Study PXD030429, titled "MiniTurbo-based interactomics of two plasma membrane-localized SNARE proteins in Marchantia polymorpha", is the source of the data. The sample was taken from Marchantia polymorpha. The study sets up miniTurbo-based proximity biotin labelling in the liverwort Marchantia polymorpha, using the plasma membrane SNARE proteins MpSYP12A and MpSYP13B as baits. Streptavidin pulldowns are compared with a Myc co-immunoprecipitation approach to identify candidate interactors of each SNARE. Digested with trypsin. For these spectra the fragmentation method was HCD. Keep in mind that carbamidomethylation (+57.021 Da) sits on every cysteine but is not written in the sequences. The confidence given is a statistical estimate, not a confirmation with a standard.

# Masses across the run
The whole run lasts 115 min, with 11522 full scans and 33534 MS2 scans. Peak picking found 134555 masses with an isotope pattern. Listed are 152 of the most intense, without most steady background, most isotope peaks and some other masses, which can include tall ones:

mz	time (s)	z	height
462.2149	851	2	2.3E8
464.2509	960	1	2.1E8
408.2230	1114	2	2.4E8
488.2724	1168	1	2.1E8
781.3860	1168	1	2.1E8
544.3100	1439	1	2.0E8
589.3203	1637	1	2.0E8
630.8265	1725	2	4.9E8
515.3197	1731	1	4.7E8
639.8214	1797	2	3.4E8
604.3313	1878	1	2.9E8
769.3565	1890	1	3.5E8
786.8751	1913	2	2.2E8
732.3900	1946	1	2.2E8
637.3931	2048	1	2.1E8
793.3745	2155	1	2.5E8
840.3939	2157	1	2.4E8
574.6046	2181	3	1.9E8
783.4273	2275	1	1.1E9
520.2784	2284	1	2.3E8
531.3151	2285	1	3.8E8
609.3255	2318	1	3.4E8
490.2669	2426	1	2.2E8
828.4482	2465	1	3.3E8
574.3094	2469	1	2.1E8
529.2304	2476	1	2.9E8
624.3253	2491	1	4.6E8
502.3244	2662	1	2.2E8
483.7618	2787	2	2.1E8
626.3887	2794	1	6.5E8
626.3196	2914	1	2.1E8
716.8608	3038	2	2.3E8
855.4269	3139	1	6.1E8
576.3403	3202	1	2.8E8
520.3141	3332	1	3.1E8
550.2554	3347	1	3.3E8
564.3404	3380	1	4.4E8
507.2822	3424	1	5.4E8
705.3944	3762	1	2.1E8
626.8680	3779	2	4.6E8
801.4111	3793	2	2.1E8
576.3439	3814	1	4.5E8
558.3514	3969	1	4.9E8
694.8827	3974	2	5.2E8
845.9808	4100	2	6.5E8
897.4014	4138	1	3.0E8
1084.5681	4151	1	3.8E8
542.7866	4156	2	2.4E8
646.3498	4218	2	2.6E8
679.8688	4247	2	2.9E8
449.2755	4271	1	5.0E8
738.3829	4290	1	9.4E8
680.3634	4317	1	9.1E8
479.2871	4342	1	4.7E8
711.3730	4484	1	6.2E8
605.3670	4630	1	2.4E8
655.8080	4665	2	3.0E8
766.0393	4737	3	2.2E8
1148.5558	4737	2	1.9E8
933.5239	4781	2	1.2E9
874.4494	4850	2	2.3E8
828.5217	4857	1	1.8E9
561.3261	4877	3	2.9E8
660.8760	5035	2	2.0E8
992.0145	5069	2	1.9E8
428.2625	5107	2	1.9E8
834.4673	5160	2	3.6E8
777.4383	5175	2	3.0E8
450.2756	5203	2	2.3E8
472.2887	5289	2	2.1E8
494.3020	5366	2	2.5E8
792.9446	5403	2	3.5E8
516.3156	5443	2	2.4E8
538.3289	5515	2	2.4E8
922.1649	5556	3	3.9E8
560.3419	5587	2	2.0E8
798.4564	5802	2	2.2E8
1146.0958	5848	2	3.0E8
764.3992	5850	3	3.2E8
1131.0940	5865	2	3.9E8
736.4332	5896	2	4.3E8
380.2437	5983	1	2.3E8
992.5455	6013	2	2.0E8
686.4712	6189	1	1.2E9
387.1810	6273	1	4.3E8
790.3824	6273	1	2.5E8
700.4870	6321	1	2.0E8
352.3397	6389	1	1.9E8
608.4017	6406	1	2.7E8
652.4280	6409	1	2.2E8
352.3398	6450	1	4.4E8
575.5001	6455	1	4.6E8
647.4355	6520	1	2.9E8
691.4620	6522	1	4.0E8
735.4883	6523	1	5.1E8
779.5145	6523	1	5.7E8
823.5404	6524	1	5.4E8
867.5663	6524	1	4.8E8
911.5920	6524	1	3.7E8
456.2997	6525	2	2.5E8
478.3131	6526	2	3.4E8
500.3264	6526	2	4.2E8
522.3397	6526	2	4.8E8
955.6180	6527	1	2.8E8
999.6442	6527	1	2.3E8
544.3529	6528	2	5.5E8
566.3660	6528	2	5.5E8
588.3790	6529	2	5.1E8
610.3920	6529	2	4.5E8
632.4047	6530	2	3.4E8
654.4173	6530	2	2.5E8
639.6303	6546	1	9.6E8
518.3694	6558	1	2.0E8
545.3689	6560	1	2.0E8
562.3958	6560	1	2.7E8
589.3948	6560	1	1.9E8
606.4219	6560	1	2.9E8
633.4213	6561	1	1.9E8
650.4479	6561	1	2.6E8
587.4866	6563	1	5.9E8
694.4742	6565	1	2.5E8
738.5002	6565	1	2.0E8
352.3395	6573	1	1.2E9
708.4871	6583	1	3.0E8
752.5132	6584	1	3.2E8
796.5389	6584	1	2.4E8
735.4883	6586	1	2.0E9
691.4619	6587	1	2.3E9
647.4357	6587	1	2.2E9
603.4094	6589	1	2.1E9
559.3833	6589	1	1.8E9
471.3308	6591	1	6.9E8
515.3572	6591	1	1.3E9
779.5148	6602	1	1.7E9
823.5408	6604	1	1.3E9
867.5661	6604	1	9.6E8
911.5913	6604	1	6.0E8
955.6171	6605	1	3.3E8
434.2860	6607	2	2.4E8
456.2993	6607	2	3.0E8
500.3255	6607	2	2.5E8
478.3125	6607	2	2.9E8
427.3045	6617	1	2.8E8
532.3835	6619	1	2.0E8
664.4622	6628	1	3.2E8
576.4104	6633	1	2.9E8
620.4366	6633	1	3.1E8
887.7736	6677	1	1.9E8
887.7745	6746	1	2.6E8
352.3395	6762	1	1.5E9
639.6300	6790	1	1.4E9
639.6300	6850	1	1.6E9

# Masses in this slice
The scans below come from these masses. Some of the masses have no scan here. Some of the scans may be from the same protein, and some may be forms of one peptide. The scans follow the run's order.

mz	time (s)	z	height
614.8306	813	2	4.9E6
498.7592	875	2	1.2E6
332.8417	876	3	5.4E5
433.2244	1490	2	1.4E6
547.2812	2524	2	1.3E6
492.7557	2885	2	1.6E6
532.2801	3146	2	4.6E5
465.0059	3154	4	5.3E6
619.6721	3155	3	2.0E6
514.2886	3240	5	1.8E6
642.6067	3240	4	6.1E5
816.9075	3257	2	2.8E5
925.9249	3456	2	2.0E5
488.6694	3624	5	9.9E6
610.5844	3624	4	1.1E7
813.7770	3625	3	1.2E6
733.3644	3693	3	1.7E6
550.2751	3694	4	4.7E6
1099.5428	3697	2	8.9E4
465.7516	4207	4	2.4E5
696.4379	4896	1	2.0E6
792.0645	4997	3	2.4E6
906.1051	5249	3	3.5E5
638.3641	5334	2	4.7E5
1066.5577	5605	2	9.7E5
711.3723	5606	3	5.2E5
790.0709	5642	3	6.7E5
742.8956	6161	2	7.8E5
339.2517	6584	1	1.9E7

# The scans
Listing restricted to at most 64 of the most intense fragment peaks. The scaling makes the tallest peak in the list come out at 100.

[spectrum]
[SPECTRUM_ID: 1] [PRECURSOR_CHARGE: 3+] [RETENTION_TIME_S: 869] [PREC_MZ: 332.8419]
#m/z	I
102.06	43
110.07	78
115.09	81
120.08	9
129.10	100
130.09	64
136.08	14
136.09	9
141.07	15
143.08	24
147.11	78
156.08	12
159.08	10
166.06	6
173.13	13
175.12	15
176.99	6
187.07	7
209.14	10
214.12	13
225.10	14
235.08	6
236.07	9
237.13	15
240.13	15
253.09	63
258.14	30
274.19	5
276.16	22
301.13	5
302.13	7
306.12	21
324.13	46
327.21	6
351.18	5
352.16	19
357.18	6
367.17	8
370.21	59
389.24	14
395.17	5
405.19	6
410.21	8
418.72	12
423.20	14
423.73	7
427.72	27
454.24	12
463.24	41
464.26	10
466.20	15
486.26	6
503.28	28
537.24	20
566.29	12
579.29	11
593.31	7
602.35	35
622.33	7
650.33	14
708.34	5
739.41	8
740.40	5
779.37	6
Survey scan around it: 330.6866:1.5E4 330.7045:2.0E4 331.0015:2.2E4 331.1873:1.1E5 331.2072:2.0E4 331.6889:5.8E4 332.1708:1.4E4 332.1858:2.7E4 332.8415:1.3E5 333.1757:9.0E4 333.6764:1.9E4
Explained peaks: 147.11 y1+ +K; 276.16 y2+ +E; 389.24 y3+ +L; 503.28 y4+ +N; 602.35 y5+ +V; 739.41 y6+ +H; 370.21 y6++; 427.72 y7++ +D; 463.24 y8++ +A; 143.08 b2+ +AA; 395.17 b4+ +DH; 129.10 y1-H2O+; 130.09 y1-NH3+; 258.14 y2-H2O+; 486.26 y4-NH3+; 418.72 y7-H2O++; 454.24 y8-H2O++; 115.09 a2+; 367.17 a4+; 159.08 internal-AD-CO; 187.07 internal-AD; 209.14 internal-HV-CO; 214.12 internal-VN; 225.10 internal-DH-CO; 237.13 internal-HV; 253.09 internal-DH; 324.13 internal-ADH; 327.21 internal-VNL; 351.18 internal-HVN; 352.16 internal-DHV; 357.18 internal-NLE; 423.20 internal-ADHV; 466.20 internal-DHVN; 102.06 Imm-E; 110.07 Imm-H
Top hit: AADHVNLEK - 99%
Protein: Ribosomal protein L13 (AXG93_2834s1080, A0A176WFI2)

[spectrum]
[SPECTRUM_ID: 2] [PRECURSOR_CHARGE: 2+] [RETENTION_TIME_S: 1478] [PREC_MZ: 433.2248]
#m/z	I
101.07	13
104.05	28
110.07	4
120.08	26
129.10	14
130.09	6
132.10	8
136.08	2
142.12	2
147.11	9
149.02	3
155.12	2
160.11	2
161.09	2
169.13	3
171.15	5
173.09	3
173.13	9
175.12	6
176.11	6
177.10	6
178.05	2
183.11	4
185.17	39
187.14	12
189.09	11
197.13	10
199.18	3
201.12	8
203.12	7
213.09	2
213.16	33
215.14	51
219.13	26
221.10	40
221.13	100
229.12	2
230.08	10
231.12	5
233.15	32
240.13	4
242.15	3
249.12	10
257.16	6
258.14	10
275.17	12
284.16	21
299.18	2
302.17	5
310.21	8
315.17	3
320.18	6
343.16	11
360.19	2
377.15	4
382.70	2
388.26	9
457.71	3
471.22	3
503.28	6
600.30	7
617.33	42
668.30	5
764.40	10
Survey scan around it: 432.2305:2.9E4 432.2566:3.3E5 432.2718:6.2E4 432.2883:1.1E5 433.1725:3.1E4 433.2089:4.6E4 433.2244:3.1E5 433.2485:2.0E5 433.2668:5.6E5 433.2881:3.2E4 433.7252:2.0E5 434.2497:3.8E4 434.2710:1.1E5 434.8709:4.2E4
Explained peaks: 147.11 y1+ +K; 275.17 y2+ +Q; 388.26 y3+ +L; 503.28 y4+ +D; 617.33 y5+ +N; 764.40 y6+ +F; 382.70 y6++; 249.12 b2+ +TF; 129.10 y1-H2O+; 130.09 y1-NH3+; 257.16 y2-H2O+; 258.14 y2-NH3+; 600.30 y5-NH3+; 231.12 b2-H2O+; 221.13 a2+; 343.16 internal-NDL; 377.15 internal-FND; 471.22 internal-NDLQ; 101.07 Imm-Q; 120.08 Imm-F
Top hit: TFNDLQK - 99%
Protein: Ribosomal protein L13 (AXG93_2834s1080, A0A176WFI2)

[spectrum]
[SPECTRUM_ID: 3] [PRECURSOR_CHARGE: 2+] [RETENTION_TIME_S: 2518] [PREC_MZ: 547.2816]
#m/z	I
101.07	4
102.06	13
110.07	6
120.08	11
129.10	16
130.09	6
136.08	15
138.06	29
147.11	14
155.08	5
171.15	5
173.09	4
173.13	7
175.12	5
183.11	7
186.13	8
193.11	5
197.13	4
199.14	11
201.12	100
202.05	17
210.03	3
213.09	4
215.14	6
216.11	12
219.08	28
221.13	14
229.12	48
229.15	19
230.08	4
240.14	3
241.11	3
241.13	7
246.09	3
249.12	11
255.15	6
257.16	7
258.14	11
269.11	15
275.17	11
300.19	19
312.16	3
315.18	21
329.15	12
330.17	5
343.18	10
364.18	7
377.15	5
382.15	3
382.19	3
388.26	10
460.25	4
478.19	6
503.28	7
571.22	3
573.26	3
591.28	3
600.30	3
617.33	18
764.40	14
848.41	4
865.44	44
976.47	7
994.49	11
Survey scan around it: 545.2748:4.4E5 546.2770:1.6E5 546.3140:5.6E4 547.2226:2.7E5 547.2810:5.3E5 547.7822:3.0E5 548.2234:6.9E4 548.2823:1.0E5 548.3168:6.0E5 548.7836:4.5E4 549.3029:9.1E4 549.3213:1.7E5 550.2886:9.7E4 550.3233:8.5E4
Against scan 2, the neutral mass is about 228.11 Da heavier. The peaks in common include that scan's y1+, y2+, y3+, y4+, y5+ and y6+.
Explained peaks: 147.11 y1+ +K; 275.17 y2+ +Q; 388.26 y3+ +L; 503.28 y4+ +D; 617.33 y5+ +N; 764.40 y6+ +F; 865.44 y7+ +T; 994.49 y8+ +E; 229.12 b2+ +VE; 330.17 b3+ +T; 591.28 b5+ +FN; 129.10 y1-H2O+; 130.09 y1-NH3+; 257.16 y2-H2O+; 258.14 y2-NH3+; 600.30 y5-NH3+; 848.41 y7-NH3+; 976.47 y8-H2O+; 312.16 b3-H2O+; 573.26 b5-H2O+; 201.12 a2+; 221.13 internal-TF-CO; 230.08 internal-ND; 249.12 internal-TF; 377.15 internal-FND; 478.19 internal-TFND; 101.07 Imm-Q; 102.06 Imm-E; 120.08 Imm-F
Top hit: VETFNDLQK - 99%
Protein: Ribosomal protein L13 (AXG93_2834s1080, A0A176WFI2)

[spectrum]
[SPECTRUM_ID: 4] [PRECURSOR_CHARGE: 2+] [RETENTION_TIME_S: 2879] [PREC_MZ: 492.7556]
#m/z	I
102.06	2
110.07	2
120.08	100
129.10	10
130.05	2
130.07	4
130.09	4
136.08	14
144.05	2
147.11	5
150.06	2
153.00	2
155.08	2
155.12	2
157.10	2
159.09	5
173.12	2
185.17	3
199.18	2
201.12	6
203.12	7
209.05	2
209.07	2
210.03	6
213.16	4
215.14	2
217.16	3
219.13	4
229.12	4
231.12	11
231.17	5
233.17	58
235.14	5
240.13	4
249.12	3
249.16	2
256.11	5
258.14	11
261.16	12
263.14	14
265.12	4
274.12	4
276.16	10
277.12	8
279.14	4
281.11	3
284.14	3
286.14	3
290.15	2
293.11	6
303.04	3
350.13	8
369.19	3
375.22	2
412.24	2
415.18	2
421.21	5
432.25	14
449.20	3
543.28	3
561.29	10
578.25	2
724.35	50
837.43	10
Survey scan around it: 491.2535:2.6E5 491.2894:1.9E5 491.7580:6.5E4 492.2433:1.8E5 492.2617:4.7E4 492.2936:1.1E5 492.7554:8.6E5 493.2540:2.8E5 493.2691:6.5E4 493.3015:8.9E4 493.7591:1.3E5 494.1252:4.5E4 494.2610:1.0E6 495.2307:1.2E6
Explained peaks: 147.11 y1+ +K; 276.16 y2+ +E; 375.22 y3+ +V; 432.25 y4+ +G; 561.29 y5+ +E; 724.35 y6+ +Y; 837.43 y7+ +L; 261.16 b2+ +FL; 129.10 y1-H2O+; 130.09 y1-NH3+; 258.14 y2-H2O+; 543.28 y5-H2O+; 233.17 a2+; 157.10 internal-GV; 201.12 internal-VE-CO; 229.12 internal-VE; 265.12 internal-YE-CO; 286.14 internal-EGV; 293.11 internal-YE; 350.13 internal-YEG; 415.18 internal-EGVE; 449.20 internal-YEGV; 102.06 Imm-E; 120.08 Imm-F; 136.08 Imm-Y
Top hit: FLYEGVEK - 99%
Protein: Ribosomal protein L13 (AXG93_2834s1080, A0A176WFI2)

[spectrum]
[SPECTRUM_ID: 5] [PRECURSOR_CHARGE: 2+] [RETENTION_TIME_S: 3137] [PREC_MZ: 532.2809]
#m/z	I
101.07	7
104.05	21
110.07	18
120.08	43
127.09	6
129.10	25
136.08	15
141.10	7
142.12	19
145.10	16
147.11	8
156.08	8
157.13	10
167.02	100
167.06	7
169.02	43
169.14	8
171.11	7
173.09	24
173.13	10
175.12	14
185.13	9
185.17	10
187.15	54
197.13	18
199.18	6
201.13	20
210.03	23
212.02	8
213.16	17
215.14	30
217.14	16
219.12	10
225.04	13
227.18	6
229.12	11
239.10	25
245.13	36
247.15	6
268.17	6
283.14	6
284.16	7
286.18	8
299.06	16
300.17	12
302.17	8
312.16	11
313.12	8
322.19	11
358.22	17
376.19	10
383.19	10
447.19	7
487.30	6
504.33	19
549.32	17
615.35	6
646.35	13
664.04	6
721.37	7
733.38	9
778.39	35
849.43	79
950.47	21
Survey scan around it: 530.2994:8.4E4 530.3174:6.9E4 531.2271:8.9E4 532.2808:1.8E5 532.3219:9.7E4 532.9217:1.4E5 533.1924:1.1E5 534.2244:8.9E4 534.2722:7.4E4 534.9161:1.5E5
Explained peaks: 175.12 y1+ +R; 549.32 y5+; 721.37 y7+ +GD; 778.39 y8+ +G; 849.43 y9+ +A; 950.47 y10+ +T; 215.14 b2+ +IT; 286.18 b3+ +A; 197.13 b2-H2O+; 268.17 b3-H2O+; 187.15 a2+; 120.08 Imm-F
Top hit: ITAGGDGFGLR - 99%
Protein: Citrate synthase (AXG93_1433s1090, A0A176WA80)

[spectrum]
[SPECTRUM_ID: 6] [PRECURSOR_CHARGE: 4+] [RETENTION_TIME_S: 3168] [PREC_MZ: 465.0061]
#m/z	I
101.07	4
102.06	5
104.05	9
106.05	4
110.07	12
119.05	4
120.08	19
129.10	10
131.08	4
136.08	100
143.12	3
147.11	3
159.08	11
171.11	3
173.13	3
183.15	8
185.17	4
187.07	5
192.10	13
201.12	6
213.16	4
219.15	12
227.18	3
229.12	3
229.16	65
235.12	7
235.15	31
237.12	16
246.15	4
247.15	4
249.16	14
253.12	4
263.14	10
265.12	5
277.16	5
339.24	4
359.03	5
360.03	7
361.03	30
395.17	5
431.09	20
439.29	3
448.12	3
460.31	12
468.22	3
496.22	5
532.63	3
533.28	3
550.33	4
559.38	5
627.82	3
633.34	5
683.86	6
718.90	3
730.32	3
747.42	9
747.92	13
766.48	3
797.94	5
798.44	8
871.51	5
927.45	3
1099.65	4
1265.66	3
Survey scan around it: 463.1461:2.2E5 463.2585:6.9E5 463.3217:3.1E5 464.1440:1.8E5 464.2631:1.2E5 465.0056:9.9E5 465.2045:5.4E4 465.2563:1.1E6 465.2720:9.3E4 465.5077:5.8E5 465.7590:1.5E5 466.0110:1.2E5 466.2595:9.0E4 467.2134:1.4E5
Explained peaks: 229.16 y2+ +PL; 439.29 y4+ +PL; 766.48 y7+ +AQK; 1099.65 y10+ +PHV; 550.33 y10++; 718.90 y13++ +AEH; 747.42 y14++ +G; 797.94 y15++ +T; 263.14 b2+ +VY; 235.15 a2+; 131.08 internal-TG-CO; 143.12 internal-VA-CO; 159.08 internal-TG; 171.11 internal-VA; 235.12 internal-HP; 237.12 internal-YT-CO; 265.12 internal-YT; 339.24 internal-KPL; 395.17 internal-GAEH; 533.28 internal-PHVAQ; 101.07 Imm-Q; 102.06 Imm-E; 110.07 Imm-H; 136.08 Imm-Y; 747.92 y14++ 13C; 798.44 y15++ 13C
Top hit: VYTGAEHPHVAQKPLPL - 90%
Protein: Ribosomal protein L13 (AXG93_2834s1080, A0A176WFI2)

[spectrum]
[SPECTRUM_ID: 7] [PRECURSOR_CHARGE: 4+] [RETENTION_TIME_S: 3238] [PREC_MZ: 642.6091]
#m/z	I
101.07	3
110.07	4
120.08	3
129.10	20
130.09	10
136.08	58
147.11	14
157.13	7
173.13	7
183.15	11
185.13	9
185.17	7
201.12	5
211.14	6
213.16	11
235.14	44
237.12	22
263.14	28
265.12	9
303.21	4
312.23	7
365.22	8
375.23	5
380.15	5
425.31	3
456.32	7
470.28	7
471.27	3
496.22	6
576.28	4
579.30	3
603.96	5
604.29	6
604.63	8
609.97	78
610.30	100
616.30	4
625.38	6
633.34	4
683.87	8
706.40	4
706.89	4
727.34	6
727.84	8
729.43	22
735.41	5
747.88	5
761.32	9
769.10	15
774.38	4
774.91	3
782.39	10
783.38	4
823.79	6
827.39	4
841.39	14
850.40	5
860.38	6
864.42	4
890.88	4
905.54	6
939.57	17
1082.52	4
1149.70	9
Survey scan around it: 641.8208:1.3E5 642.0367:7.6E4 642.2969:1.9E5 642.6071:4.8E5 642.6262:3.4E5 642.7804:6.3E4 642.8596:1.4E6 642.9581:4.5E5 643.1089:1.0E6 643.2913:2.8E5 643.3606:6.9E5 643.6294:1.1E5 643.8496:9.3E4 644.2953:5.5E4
Against scan 6, this peptide measures about 710.41 Da heavier. The peaks in common include that scan's b2+. Shifted by that mass, divided by the ion's charge: that scan's y2+ to 939.57 (y8+ here), y4+ to 1149.70 (y10+ here), y10++ to 905.54 (y16++ here).
Explained peaks: 147.11 y1+ +K; 303.21 y2+ +R; 729.43 y6+; 365.22 y6++; 939.57 y8+ +PL; 470.28 y8++; 1149.70 y10+ +PL; 905.54 y16++; 769.10 y21+++; 263.14 b2+ +VY; 129.10 y1-H2O+; 130.09 y1-NH3+; 235.14 a2+; 101.07 Imm-Q; 110.07 Imm-H; 136.08 Imm-Y
Top hit: VYTGAEHPHVAQKPLPLPITDRK - 90%
Protein: Ribosomal protein L13 (AXG93_2834s1080, A0A176WFI2)

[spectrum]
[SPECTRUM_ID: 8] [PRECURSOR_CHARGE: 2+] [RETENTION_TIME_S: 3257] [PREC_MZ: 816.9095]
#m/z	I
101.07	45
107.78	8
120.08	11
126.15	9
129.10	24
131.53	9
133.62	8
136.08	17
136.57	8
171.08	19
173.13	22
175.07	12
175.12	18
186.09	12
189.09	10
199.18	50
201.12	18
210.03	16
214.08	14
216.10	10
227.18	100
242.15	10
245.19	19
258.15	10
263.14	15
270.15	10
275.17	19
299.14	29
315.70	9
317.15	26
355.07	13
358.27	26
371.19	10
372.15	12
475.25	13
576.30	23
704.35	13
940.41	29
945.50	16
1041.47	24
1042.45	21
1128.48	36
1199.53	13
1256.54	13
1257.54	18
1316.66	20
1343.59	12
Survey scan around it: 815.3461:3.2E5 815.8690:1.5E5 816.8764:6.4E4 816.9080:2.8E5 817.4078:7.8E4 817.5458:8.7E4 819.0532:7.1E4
Explained peaks: 275.17 y2+ +QK; 475.25 y4+ +AE; 576.30 y5+ +T; 704.35 y6+ +Q; 945.50 y8+ +QL; 1316.66 y11+ +LEE; 189.09 b2+ +ST; 317.15 b3+ +Q; 129.10 y1-H2O+; 258.15 y2-NH3+; 171.08 b2-H2O+; 299.14 b3-H2O+; 371.19 internal-QLE; 101.07 Imm-Q
Top hit: STQLEEQLQTAEQK - 99%
Protein: Uncharacterized protein (AXG93_3256s1110, A0A176VM78)

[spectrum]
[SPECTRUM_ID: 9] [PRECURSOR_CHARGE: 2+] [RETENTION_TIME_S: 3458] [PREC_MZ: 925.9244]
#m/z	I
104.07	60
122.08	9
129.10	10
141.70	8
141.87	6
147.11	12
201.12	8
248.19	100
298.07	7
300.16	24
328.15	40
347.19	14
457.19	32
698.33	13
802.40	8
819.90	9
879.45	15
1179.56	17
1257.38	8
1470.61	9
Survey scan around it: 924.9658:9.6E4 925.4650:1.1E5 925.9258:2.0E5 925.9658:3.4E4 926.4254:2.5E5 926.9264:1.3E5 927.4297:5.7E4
Explained peaks: 147.11 y1+ +K; 347.19 y3+ +AE; 879.45 y7+; 1179.56 y10+ +GNE; 328.15 b3+ +[Acetyl]-GDL; 457.19 b4+ +E; 129.10 y1-H2O+; 300.16 a3+
Top hit: [Acetyl]-GDLESQGNEFEQKAEK - 90%
Protein: Uncharacterized protein (AXG93_3128s1170, A0A176WE52)

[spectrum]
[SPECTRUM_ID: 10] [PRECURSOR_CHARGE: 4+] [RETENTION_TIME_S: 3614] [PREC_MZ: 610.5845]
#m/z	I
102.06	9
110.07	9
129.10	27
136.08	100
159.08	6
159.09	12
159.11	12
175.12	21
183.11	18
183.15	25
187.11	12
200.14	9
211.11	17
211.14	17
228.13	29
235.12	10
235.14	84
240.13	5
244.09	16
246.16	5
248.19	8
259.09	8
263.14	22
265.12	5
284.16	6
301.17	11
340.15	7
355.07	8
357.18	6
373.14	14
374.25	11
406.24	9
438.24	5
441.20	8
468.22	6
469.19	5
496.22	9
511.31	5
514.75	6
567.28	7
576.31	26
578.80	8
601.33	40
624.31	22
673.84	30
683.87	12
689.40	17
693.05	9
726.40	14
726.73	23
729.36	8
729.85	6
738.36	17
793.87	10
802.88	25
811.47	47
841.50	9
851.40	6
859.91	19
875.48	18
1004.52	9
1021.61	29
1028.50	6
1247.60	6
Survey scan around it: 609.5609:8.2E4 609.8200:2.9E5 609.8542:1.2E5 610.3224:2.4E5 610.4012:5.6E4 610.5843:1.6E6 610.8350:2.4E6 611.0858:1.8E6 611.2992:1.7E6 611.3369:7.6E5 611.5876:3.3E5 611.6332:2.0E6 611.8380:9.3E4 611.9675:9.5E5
Relative to scan 7, this peptide measures about 128.10 Da lighter. Recurring here: that scan's b2+. Shifted by that mass, divided by the ion's charge: that scan's y2+ to 175.12 (y1+ here), y6+ to 601.33 (y5+ here), y6++ to 301.17 (y5++ here), y8+ to 811.47 (y7+ here), y8++ to 406.24 (y7++ here).
Explained peaks: 175.12 y1+ +R; 601.33 y5+; 301.17 y5++; 811.47 y7+ +PL; 406.24 y7++; 1021.61 y9+ +PL; 511.31 y9++; 841.50 y15++; 726.40 y20+++; 263.14 b2+ +VY; 235.14 a2+; 102.06 Imm-E; 110.07 Imm-H; 136.08 Imm-Y; 726.73 y20+++ 13C
Top hit: VYTGAEHPHVAQKPLPLPITDR - 90%
Protein: Ribosomal protein L13 (AXG93_2834s1080, A0A176WFI2)
Another precursor seems to contribute: LNEEVNEEWISDKAR (3+, m/z 611.30): 228.13 b2+; 246.16 y2+; 357.18 b3+; 374.25 y3+; 576.31 y5+; 689.40 y6+; 875.48 y7+; 1004.52 y8+; 1247.60 y10+

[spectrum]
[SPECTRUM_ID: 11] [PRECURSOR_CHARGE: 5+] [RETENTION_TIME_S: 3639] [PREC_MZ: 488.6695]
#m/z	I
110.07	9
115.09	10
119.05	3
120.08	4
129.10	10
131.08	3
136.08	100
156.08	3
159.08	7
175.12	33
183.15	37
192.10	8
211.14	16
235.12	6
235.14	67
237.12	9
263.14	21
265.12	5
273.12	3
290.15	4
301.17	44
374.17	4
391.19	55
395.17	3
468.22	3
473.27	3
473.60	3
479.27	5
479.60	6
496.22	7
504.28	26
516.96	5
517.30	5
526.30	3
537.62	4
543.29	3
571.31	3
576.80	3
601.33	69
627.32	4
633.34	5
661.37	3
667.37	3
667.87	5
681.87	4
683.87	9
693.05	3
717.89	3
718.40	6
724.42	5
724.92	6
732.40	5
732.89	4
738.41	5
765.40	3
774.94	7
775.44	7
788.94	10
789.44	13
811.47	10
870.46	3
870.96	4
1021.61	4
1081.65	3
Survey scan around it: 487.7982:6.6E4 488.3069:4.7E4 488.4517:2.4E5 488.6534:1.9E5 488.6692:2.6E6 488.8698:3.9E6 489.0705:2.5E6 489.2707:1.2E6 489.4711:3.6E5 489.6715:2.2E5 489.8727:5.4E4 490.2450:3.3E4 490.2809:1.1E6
Same neutral mass as scan 10, in a different charge state and at about the same time. Recurring here: that scan's b2+, y1+, y5+, y5++, y7+ and y9+.
Explained peaks: 175.12 y1+ +R; 290.15 y2+ +D; 391.19 y3+ +T; 504.28 y4+ +I; 601.33 y5+ +P; 301.17 y5++; 811.47 y7+ +PL; 1021.61 y9+ +PL; 263.14 b2+ +VY; 273.12 y2-NH3+; 374.17 y3-NH3+; 235.14 a2+; 131.08 internal-TG-CO; 159.08 internal-TG; 183.15 internal-PL-CO; 211.14 internal-PL; 235.12 internal-HP; 237.12 internal-YT-CO; 265.12 internal-YT; 395.17 internal-GAEH; 110.07 Imm-H; 136.08 Imm-Y
Top hit: VYTGAEHPHVAQKPLPLPITDR - 90%
Protein: Ribosomal protein L13 (AXG93_2834s1080, A0A176WFI2)

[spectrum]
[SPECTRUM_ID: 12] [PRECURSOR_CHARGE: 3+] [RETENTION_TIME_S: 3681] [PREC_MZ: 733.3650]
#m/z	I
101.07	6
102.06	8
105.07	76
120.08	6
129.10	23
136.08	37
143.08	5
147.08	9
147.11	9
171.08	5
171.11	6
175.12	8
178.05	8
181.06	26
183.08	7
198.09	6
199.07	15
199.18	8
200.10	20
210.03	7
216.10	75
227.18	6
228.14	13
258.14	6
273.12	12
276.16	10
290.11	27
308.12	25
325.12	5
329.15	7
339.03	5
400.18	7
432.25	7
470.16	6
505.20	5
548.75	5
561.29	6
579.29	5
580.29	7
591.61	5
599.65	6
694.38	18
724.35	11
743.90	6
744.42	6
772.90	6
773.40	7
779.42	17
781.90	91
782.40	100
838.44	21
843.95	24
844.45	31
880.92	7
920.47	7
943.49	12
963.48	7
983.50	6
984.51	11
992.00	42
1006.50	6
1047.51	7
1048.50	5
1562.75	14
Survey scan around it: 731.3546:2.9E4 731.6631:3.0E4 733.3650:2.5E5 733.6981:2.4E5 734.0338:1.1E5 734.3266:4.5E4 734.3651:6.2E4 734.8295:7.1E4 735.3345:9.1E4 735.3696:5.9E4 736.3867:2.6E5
Against scan 4, the neutral mass is about 1213.58 Da heavier. The peaks in common include scan 4's y1+, y2+, y4+, y5+ and y6+.
Explained peaks: 147.11 y1+ +K; 276.16 y2+ +E; 432.25 y4+ +GV; 561.29 y5+ +E; 724.35 y6+ +Y; 984.51 y8+ +FL; 781.90 y13++; 838.44 y14++ +I; 963.48 y16++ +SY; 992.00 y17++ +G; 216.10 b2+ +SQ; 273.12 b3+ +G; 129.10 y1-H2O+; 258.14 y2-H2O+; 772.90 y13-H2O++; 1047.51 y18-NH3++; 198.09 b2-H2O+; 199.07 b2-NH3+; 505.20 b5-H2O+; 290.11 internal-GSY-H2O; 308.12 internal-GSY; 579.29 internal-PSEHK; 101.07 Imm-Q; 102.06 Imm-E; 120.08 Imm-F; 136.08 Imm-Y; 773.40 y13-H2O++ 13C; 782.40 y13++ 13C
Top hit: SQGSYIPSEHKFLYEGVEK - 99%
Protein: Ribosomal protein L13 (AXG93_2834s1080, A0A176WFI2)

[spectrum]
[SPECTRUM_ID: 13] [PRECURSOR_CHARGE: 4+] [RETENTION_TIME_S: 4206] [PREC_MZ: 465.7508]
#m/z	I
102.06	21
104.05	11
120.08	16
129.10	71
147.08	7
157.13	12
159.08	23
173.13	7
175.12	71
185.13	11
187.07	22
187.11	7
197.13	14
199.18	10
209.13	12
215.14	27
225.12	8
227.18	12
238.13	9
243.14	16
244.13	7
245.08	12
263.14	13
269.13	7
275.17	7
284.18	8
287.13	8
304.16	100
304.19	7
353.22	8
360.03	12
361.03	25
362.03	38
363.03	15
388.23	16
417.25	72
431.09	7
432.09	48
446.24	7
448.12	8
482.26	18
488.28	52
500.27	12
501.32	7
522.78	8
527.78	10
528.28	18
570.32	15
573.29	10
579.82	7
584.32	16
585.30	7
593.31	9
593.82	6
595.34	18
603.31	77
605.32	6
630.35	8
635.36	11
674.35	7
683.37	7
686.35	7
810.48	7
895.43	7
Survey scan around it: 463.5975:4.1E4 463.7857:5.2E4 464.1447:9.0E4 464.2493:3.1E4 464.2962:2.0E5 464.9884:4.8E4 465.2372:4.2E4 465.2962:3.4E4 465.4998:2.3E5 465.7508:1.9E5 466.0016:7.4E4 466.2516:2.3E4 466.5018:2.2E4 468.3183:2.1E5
Explained peaks: 175.12 y1+ +R; 304.16 y2+ +E; 417.25 y3+ +L; 209.13 y3++; 488.28 y4+ +A; 603.31 y5+ +D; 674.35 y6+ +A; 243.14 b2+ +EL; 500.27 b4+ +KE; 686.35 b12++; 287.13 y2-NH3+; 585.30 y5-H2O+; 225.12 b2-H2O+; 353.22 b3-H2O+; 482.26 b4-H2O+; 595.34 b5-H2O+; 810.48 b7-H2O+; 527.78 b9-H2O++; 584.32 b10-H2O++; 102.06 a1+; 215.14 a2+; 157.13 internal-IA-CO; 159.08 internal-AD-CO; 185.13 internal-IA; 187.07 internal-AD; 244.13 internal-KD; 245.08 internal-DE; 528.28 b9-H2O++ 13C
Top hit: ELKEISKDEIADALER at M+1 - 99%
Protein: AAA+ ATPase domain-containing protein (AXG93_2528s1390, A0A176WQF9)

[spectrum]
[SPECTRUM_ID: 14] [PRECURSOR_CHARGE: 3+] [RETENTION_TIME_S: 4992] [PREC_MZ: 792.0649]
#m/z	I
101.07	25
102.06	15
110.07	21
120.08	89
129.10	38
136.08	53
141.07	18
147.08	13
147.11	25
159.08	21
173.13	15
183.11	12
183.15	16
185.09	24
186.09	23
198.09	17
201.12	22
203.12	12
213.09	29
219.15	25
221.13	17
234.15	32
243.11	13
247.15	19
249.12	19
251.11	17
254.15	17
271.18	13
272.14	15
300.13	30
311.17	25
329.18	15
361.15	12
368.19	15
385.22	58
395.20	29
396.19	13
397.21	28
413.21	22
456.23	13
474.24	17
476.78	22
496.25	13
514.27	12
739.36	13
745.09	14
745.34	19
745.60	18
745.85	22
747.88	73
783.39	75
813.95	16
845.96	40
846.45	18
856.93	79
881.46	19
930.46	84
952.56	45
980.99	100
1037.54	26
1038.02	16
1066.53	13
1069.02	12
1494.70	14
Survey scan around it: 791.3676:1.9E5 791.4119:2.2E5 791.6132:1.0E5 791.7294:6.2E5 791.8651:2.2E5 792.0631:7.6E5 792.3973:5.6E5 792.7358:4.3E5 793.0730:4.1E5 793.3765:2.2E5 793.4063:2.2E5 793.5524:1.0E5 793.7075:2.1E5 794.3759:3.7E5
Explained peaks: 147.11 y1+ +K; 234.15 y2+ +S; 397.21 y3+ +Y; 783.39 y7+; 747.88 y13++; 856.93 y15++ +FA; 930.46 y16++ +F; 980.99 y17++ +T; 1037.54 y18++ +L; 186.09 b3+ +GGA; 243.11 b4+ +G; 300.13 b5+ +G; 413.21 b6+ +L; 514.27 b7+ +T; 739.36 b15++; 129.10 y1-H2O+; 395.20 b6-H2O+; 496.25 b7-H2O+; 272.14 a5+; 385.22 a6+; 185.09 internal-PS; 221.13 internal-TF-CO; 249.12 internal-TF; 329.18 internal-GGLT; 396.19 internal-TFF; 102.06 Imm-E; 120.08 Imm-F; 136.08 Imm-Y
Top hit: GGAGGLTFFAPSEERLESGLYSK at M+1 - 99%
Protein: AAA+ ATPase domain-containing protein (AXG93_2528s1390, A0A176WQF9)

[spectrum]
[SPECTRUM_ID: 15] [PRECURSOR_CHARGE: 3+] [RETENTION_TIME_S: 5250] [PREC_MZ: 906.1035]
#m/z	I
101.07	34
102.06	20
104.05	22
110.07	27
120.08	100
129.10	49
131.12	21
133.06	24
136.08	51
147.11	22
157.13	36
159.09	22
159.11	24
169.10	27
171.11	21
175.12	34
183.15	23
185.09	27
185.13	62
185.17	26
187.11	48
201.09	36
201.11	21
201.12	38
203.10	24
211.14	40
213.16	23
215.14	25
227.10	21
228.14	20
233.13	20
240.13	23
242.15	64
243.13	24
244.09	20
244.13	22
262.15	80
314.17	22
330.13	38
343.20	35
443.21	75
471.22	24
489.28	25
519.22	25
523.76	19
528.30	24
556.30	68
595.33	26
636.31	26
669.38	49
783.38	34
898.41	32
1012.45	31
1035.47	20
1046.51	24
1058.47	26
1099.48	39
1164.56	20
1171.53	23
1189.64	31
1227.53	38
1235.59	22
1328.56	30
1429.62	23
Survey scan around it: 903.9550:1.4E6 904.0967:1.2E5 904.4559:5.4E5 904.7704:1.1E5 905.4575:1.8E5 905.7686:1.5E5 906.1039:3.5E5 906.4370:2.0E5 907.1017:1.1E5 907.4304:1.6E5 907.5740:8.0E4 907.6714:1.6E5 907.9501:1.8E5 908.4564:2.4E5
Explained peaks: 175.12 y1+ +R; 262.15 y2+ +S; 489.28 y4+ +QV; 636.31 y5+ +M[Oxidation]; 783.38 y6+ +F; 898.41 y7+ +D; 1012.45 y8+ +N; 1099.48 y9+ +S; 1227.53 y11+ +GA; 1429.62 y13+ +TT; 185.13 b2+ +IA; 314.17 b3+ +E; 443.21 b4+ +E; 556.30 b5+ +L; 669.38 b6+ +I; 157.13 a2+; 528.30 a5+; 330.13 internal-AEE; 101.07 Imm-Q; 102.06 Imm-E; 104.05 Imm-M; 120.08 Imm-F
Top hit: IAEELIFGAENVTTGASNDFM[Oxidation]QVSR at M+1 - 95%
Protein: AAA+ ATPase domain-containing protein (AXG93_2528s1390, A0A176WQF9)

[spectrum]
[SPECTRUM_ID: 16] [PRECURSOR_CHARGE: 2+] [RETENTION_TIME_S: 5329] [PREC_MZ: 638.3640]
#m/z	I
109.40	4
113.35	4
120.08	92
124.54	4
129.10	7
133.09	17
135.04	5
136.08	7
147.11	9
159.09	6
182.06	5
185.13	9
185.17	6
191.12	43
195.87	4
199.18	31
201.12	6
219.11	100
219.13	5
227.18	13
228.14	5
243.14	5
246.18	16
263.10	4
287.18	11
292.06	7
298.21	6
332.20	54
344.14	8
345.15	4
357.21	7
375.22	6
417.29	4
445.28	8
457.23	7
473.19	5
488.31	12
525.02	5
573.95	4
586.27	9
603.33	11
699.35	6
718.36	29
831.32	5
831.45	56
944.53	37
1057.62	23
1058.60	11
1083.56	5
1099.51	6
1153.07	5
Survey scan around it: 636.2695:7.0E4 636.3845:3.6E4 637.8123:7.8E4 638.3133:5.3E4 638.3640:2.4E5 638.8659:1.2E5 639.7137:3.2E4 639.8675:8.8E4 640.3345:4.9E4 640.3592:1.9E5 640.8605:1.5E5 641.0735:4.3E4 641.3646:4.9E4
Explained peaks: 147.11 y1+ +K; 246.18 y2+ +V; 375.22 y3+ +E; 488.31 y4+ +L; 603.33 y5+ +D; 718.36 y6+ +D; 831.45 y7+ +I; 944.53 y8+ +L; 1057.62 y9+ +L; 219.11 b2+ +FA; 332.20 b3+ +L; 445.28 b4+ +L; 129.10 y1-H2O+; 357.21 y3-H2O+; 191.12 a2+; 417.29 a4+; 185.13 internal-AL; 199.18 internal-LL-CO; 227.18 internal-LL; 243.14 internal-LE; 298.21 internal-ALL; 344.14 internal-IDD; 473.19 internal-DDLE; 120.08 Imm-F
Top hit: FALLIDDLEVK - 99%
Protein: Glutaredoxin-dependent peroxiredoxin (AXG93_221s1030, A0A176VNN0)

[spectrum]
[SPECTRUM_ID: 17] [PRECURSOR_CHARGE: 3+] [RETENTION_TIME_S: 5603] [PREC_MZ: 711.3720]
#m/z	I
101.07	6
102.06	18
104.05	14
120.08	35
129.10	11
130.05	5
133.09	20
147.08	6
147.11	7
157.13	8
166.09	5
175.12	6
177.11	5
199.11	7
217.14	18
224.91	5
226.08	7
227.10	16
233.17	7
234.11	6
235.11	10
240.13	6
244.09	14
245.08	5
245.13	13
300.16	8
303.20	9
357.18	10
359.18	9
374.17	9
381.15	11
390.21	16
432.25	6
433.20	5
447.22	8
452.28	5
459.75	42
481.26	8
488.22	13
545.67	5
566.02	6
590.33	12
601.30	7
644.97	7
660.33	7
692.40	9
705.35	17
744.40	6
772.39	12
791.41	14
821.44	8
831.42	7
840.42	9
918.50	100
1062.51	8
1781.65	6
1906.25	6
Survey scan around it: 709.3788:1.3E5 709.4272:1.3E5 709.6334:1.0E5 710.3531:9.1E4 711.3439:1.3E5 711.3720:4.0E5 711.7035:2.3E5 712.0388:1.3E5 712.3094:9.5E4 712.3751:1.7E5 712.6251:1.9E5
Explained peaks: 147.11 y1+ +K; 303.20 y3+ +GV; 432.25 y4+ +E; 692.40 y6+ +FI; 821.44 y7+ +E; 918.50 y8+ +P; 459.75 y8++; 245.13 b2+ +ML; 359.18 b3+ +N; 488.22 b4+ +E; 601.30 b5+ +I; 129.10 y1-H2O+; 840.42 b8-H2O+; 217.14 a2+; 199.11 internal-PE-CO; 226.08 internal-NE-H2O; 227.10 internal-PE; 244.09 internal-NE; 300.16 internal-EIG; 357.18 internal-LNE; 374.17 internal-PEF; 447.22 internal-FIEG; 102.06 Imm-E; 104.05 Imm-M; 120.08 Imm-F
Top hit: MLNEIGTVENIPEFIEGVK - 99%
Protein: Citrate synthase (AXG93_1433s1090, A0A176WA80)

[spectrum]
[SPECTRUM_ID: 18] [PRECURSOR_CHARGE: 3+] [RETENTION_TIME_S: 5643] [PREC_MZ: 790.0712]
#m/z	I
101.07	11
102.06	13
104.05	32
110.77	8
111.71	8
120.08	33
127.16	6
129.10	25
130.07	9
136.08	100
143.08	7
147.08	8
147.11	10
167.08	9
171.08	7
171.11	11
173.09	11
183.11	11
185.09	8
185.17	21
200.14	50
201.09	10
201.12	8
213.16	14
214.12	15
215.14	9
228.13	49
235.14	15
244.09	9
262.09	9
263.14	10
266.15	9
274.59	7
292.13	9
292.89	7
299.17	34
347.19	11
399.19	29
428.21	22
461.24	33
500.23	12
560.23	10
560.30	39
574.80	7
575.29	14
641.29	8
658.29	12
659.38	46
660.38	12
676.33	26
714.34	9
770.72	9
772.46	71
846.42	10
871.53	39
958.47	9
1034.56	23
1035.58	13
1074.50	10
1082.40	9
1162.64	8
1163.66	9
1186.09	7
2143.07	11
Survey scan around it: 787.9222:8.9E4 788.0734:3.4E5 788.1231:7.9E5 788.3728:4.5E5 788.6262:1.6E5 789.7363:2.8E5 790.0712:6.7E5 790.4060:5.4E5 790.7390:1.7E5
Explained peaks: 147.11 y1+ +K; 347.19 y3+ +AE; 461.24 y4+ +N; 560.30 y5+ +V; 659.38 y6+ +V; 772.46 y7+ +I; 871.53 y8+ +V; 1162.64 y11+ +GAY; 846.42 y16++; 228.13 b2+ +NL; 299.17 b3+ +A; 428.21 b4+ +E; 575.29 b5+ +F; 676.33 b6+ +T; 1074.50 b10+; 129.10 y1-H2O+; 130.07 y2-NH3++; 200.14 a2+; 167.08 internal-PS-H2O; 173.09 internal-AE-CO; 185.09 internal-PS; 185.17 internal-VI-CO; 201.09 internal-AE; 213.16 internal-VI; 214.12 internal-VN; 235.14 internal-YV-CO; 263.14 internal-YV; 292.13 internal-GAY; 399.19 internal-PSVD; 102.06 Imm-E; 104.05 Imm-M; 120.08 Imm-F; 136.08 Imm-Y; 1163.66 y11+ 13C
Top hit: NLAEFTPSVDMGAYVIVVNAEK at M+1 - 99%
Protein: Ribosomal protein L13 (AXG93_2834s1080, A0A176WFI2)

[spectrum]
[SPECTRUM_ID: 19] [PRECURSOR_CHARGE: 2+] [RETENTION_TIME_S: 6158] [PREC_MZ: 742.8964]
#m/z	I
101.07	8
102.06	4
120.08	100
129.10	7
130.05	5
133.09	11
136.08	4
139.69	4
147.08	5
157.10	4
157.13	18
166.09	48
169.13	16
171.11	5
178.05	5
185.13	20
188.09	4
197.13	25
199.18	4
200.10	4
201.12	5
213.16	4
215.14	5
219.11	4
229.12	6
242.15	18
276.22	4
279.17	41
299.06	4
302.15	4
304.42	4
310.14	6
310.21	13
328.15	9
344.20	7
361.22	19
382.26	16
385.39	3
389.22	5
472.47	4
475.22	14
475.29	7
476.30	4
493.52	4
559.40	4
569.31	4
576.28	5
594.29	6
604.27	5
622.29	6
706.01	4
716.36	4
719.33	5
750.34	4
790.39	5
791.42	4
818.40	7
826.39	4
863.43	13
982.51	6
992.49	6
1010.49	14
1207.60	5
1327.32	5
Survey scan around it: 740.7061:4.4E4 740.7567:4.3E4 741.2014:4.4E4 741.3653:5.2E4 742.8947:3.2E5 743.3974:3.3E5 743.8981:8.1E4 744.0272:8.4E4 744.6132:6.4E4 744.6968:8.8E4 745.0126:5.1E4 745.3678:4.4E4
Explained peaks: 166.09 y1+ +F; 279.17 y2+ +L; 475.29 y4+ +PV; 185.13 b2+ +AL; 242.15 b3+ +G; 389.22 b4+ +F; 716.36 b7+ +PTE; 863.43 b8+ +F; 1010.49 b9+ +F; 569.31 b6-H2O+; 992.49 b9-H2O+; 157.13 a2+; 361.22 a4+; 982.51 a9+; 169.13 internal-PV-CO; 171.11 internal-LG; 197.13 internal-PV; 213.16 internal-VL; 302.15 internal-GFP; 310.14 internal-PTE-H2O; 310.21 internal-PVL; 328.15 internal-PTE; 344.20 internal-FPV; 475.22 internal-FPTE; 622.29 internal-PTEFF; 102.06 Imm-E; 120.08 Imm-F
Top hit: ALGFPTEFFPVLF - 99%
Protein: Citrate synthase (AXG93_1433s1090, A0A176WA80)

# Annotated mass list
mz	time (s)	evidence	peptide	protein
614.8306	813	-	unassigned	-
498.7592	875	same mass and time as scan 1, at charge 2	AADHVNLEK	Ribosomal protein L13 (A0A176WFI2)
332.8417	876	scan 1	AADHVNLEK	Ribosomal protein L13 (A0A176WFI2)
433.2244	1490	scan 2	TFNDLQK	Ribosomal protein L13 (A0A176WFI2)
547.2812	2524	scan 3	VETFNDLQK	Ribosomal protein L13 (A0A176WFI2)
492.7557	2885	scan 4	FLYEGVEK	Ribosomal protein L13 (A0A176WFI2)
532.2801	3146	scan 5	ITAGGDGFGLR	Citrate synthase (A0A176WA80)
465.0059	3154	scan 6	VYTGAEHPHVAQKPLPL	Ribosomal protein L13 (A0A176WFI2)
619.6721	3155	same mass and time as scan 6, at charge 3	VYTGAEHPHVAQKPLPL	Ribosomal protein L13 (A0A176WFI2)
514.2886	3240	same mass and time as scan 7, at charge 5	VYTGAEHPHVAQKPLPLPITDRK	Ribosomal protein L13 (A0A176WFI2)
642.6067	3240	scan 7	VYTGAEHPHVAQKPLPLPITDRK	Ribosomal protein L13 (A0A176WFI2)
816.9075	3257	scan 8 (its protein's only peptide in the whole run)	STQLEEQLQTAEQK	Uncharacterized protein (A0A176VM78) (rests on one peptide)
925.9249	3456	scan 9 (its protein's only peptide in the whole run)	[Acetyl]-GDLESQGNEFEQKAEK	Uncharacterized protein (A0A176WE52) (rests on one peptide)
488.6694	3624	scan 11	VYTGAEHPHVAQKPLPLPITDR	Ribosomal protein L13 (A0A176WFI2)
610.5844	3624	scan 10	VYTGAEHPHVAQKPLPLPITDR	Ribosomal protein L13 (A0A176WFI2)
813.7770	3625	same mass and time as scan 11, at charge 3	VYTGAEHPHVAQKPLPLPITDR	Ribosomal protein L13 (A0A176WFI2)
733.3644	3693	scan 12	SQGSYIPSEHKFLYEGVEK	Ribosomal protein L13 (A0A176WFI2)
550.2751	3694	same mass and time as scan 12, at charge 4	SQGSYIPSEHKFLYEGVEK	Ribosomal protein L13 (A0A176WFI2)
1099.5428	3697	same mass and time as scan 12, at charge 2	SQGSYIPSEHKFLYEGVEK	Ribosomal protein L13 (A0A176WFI2)
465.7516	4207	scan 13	ELKEISKDEIADALER at M+1	AAA+ ATPase domain-containing protein (A0A176WQF9)
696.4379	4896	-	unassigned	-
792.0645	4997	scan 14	GGAGGLTFFAPSEERLESGLYSK at M+1	AAA+ ATPase domain-containing protein (A0A176WQF9)
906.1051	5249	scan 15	IAEELIFGAENVTTGASNDFM[Oxidation]QVSR at M+1	AAA+ ATPase domain-containing protein (A0A176WQF9)
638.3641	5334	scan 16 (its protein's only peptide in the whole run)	FALLIDDLEVK	Glutaredoxin-dependent peroxiredoxin (A0A176VNN0) (rests on one peptide)
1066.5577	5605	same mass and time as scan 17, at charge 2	MLNEIGTVENIPEFIEGVK	Citrate synthase (A0A176WA80)
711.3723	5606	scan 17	MLNEIGTVENIPEFIEGVK	Citrate synthase (A0A176WA80)
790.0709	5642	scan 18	NLAEFTPSVDMGAYVIVVNAEK at M+1	Ribosomal protein L13 (A0A176WFI2)
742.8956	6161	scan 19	ALGFPTEFFPVLF	Citrate synthase (A0A176WA80)
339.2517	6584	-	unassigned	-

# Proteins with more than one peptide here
- Scans 1, 2, 3, 4, 6, 7, 10, 11, 12 and 18: 9 peptides of Ribosomal protein L13 (AXG93_2834s1080, A0A176WFI2). These scans cover residues 46-64, 78-86, 113-134, 159-167 and 207-229 of its 235 residues.
- Scans 5, 17 and 19: 3 peptides of Citrate synthase (AXG93_1433s1090, A0A176WA80). These scans cover residues 85-95, 346-364 and 440-452 of its 528 residues.
- Scans 13, 14 and 15: 3 peptides of AAA+ ATPase domain-containing protein (AXG93_2528s1390, A0A176WQF9). These scans cover residues 489-504, 553-575 and 590-614 of its 719 residues.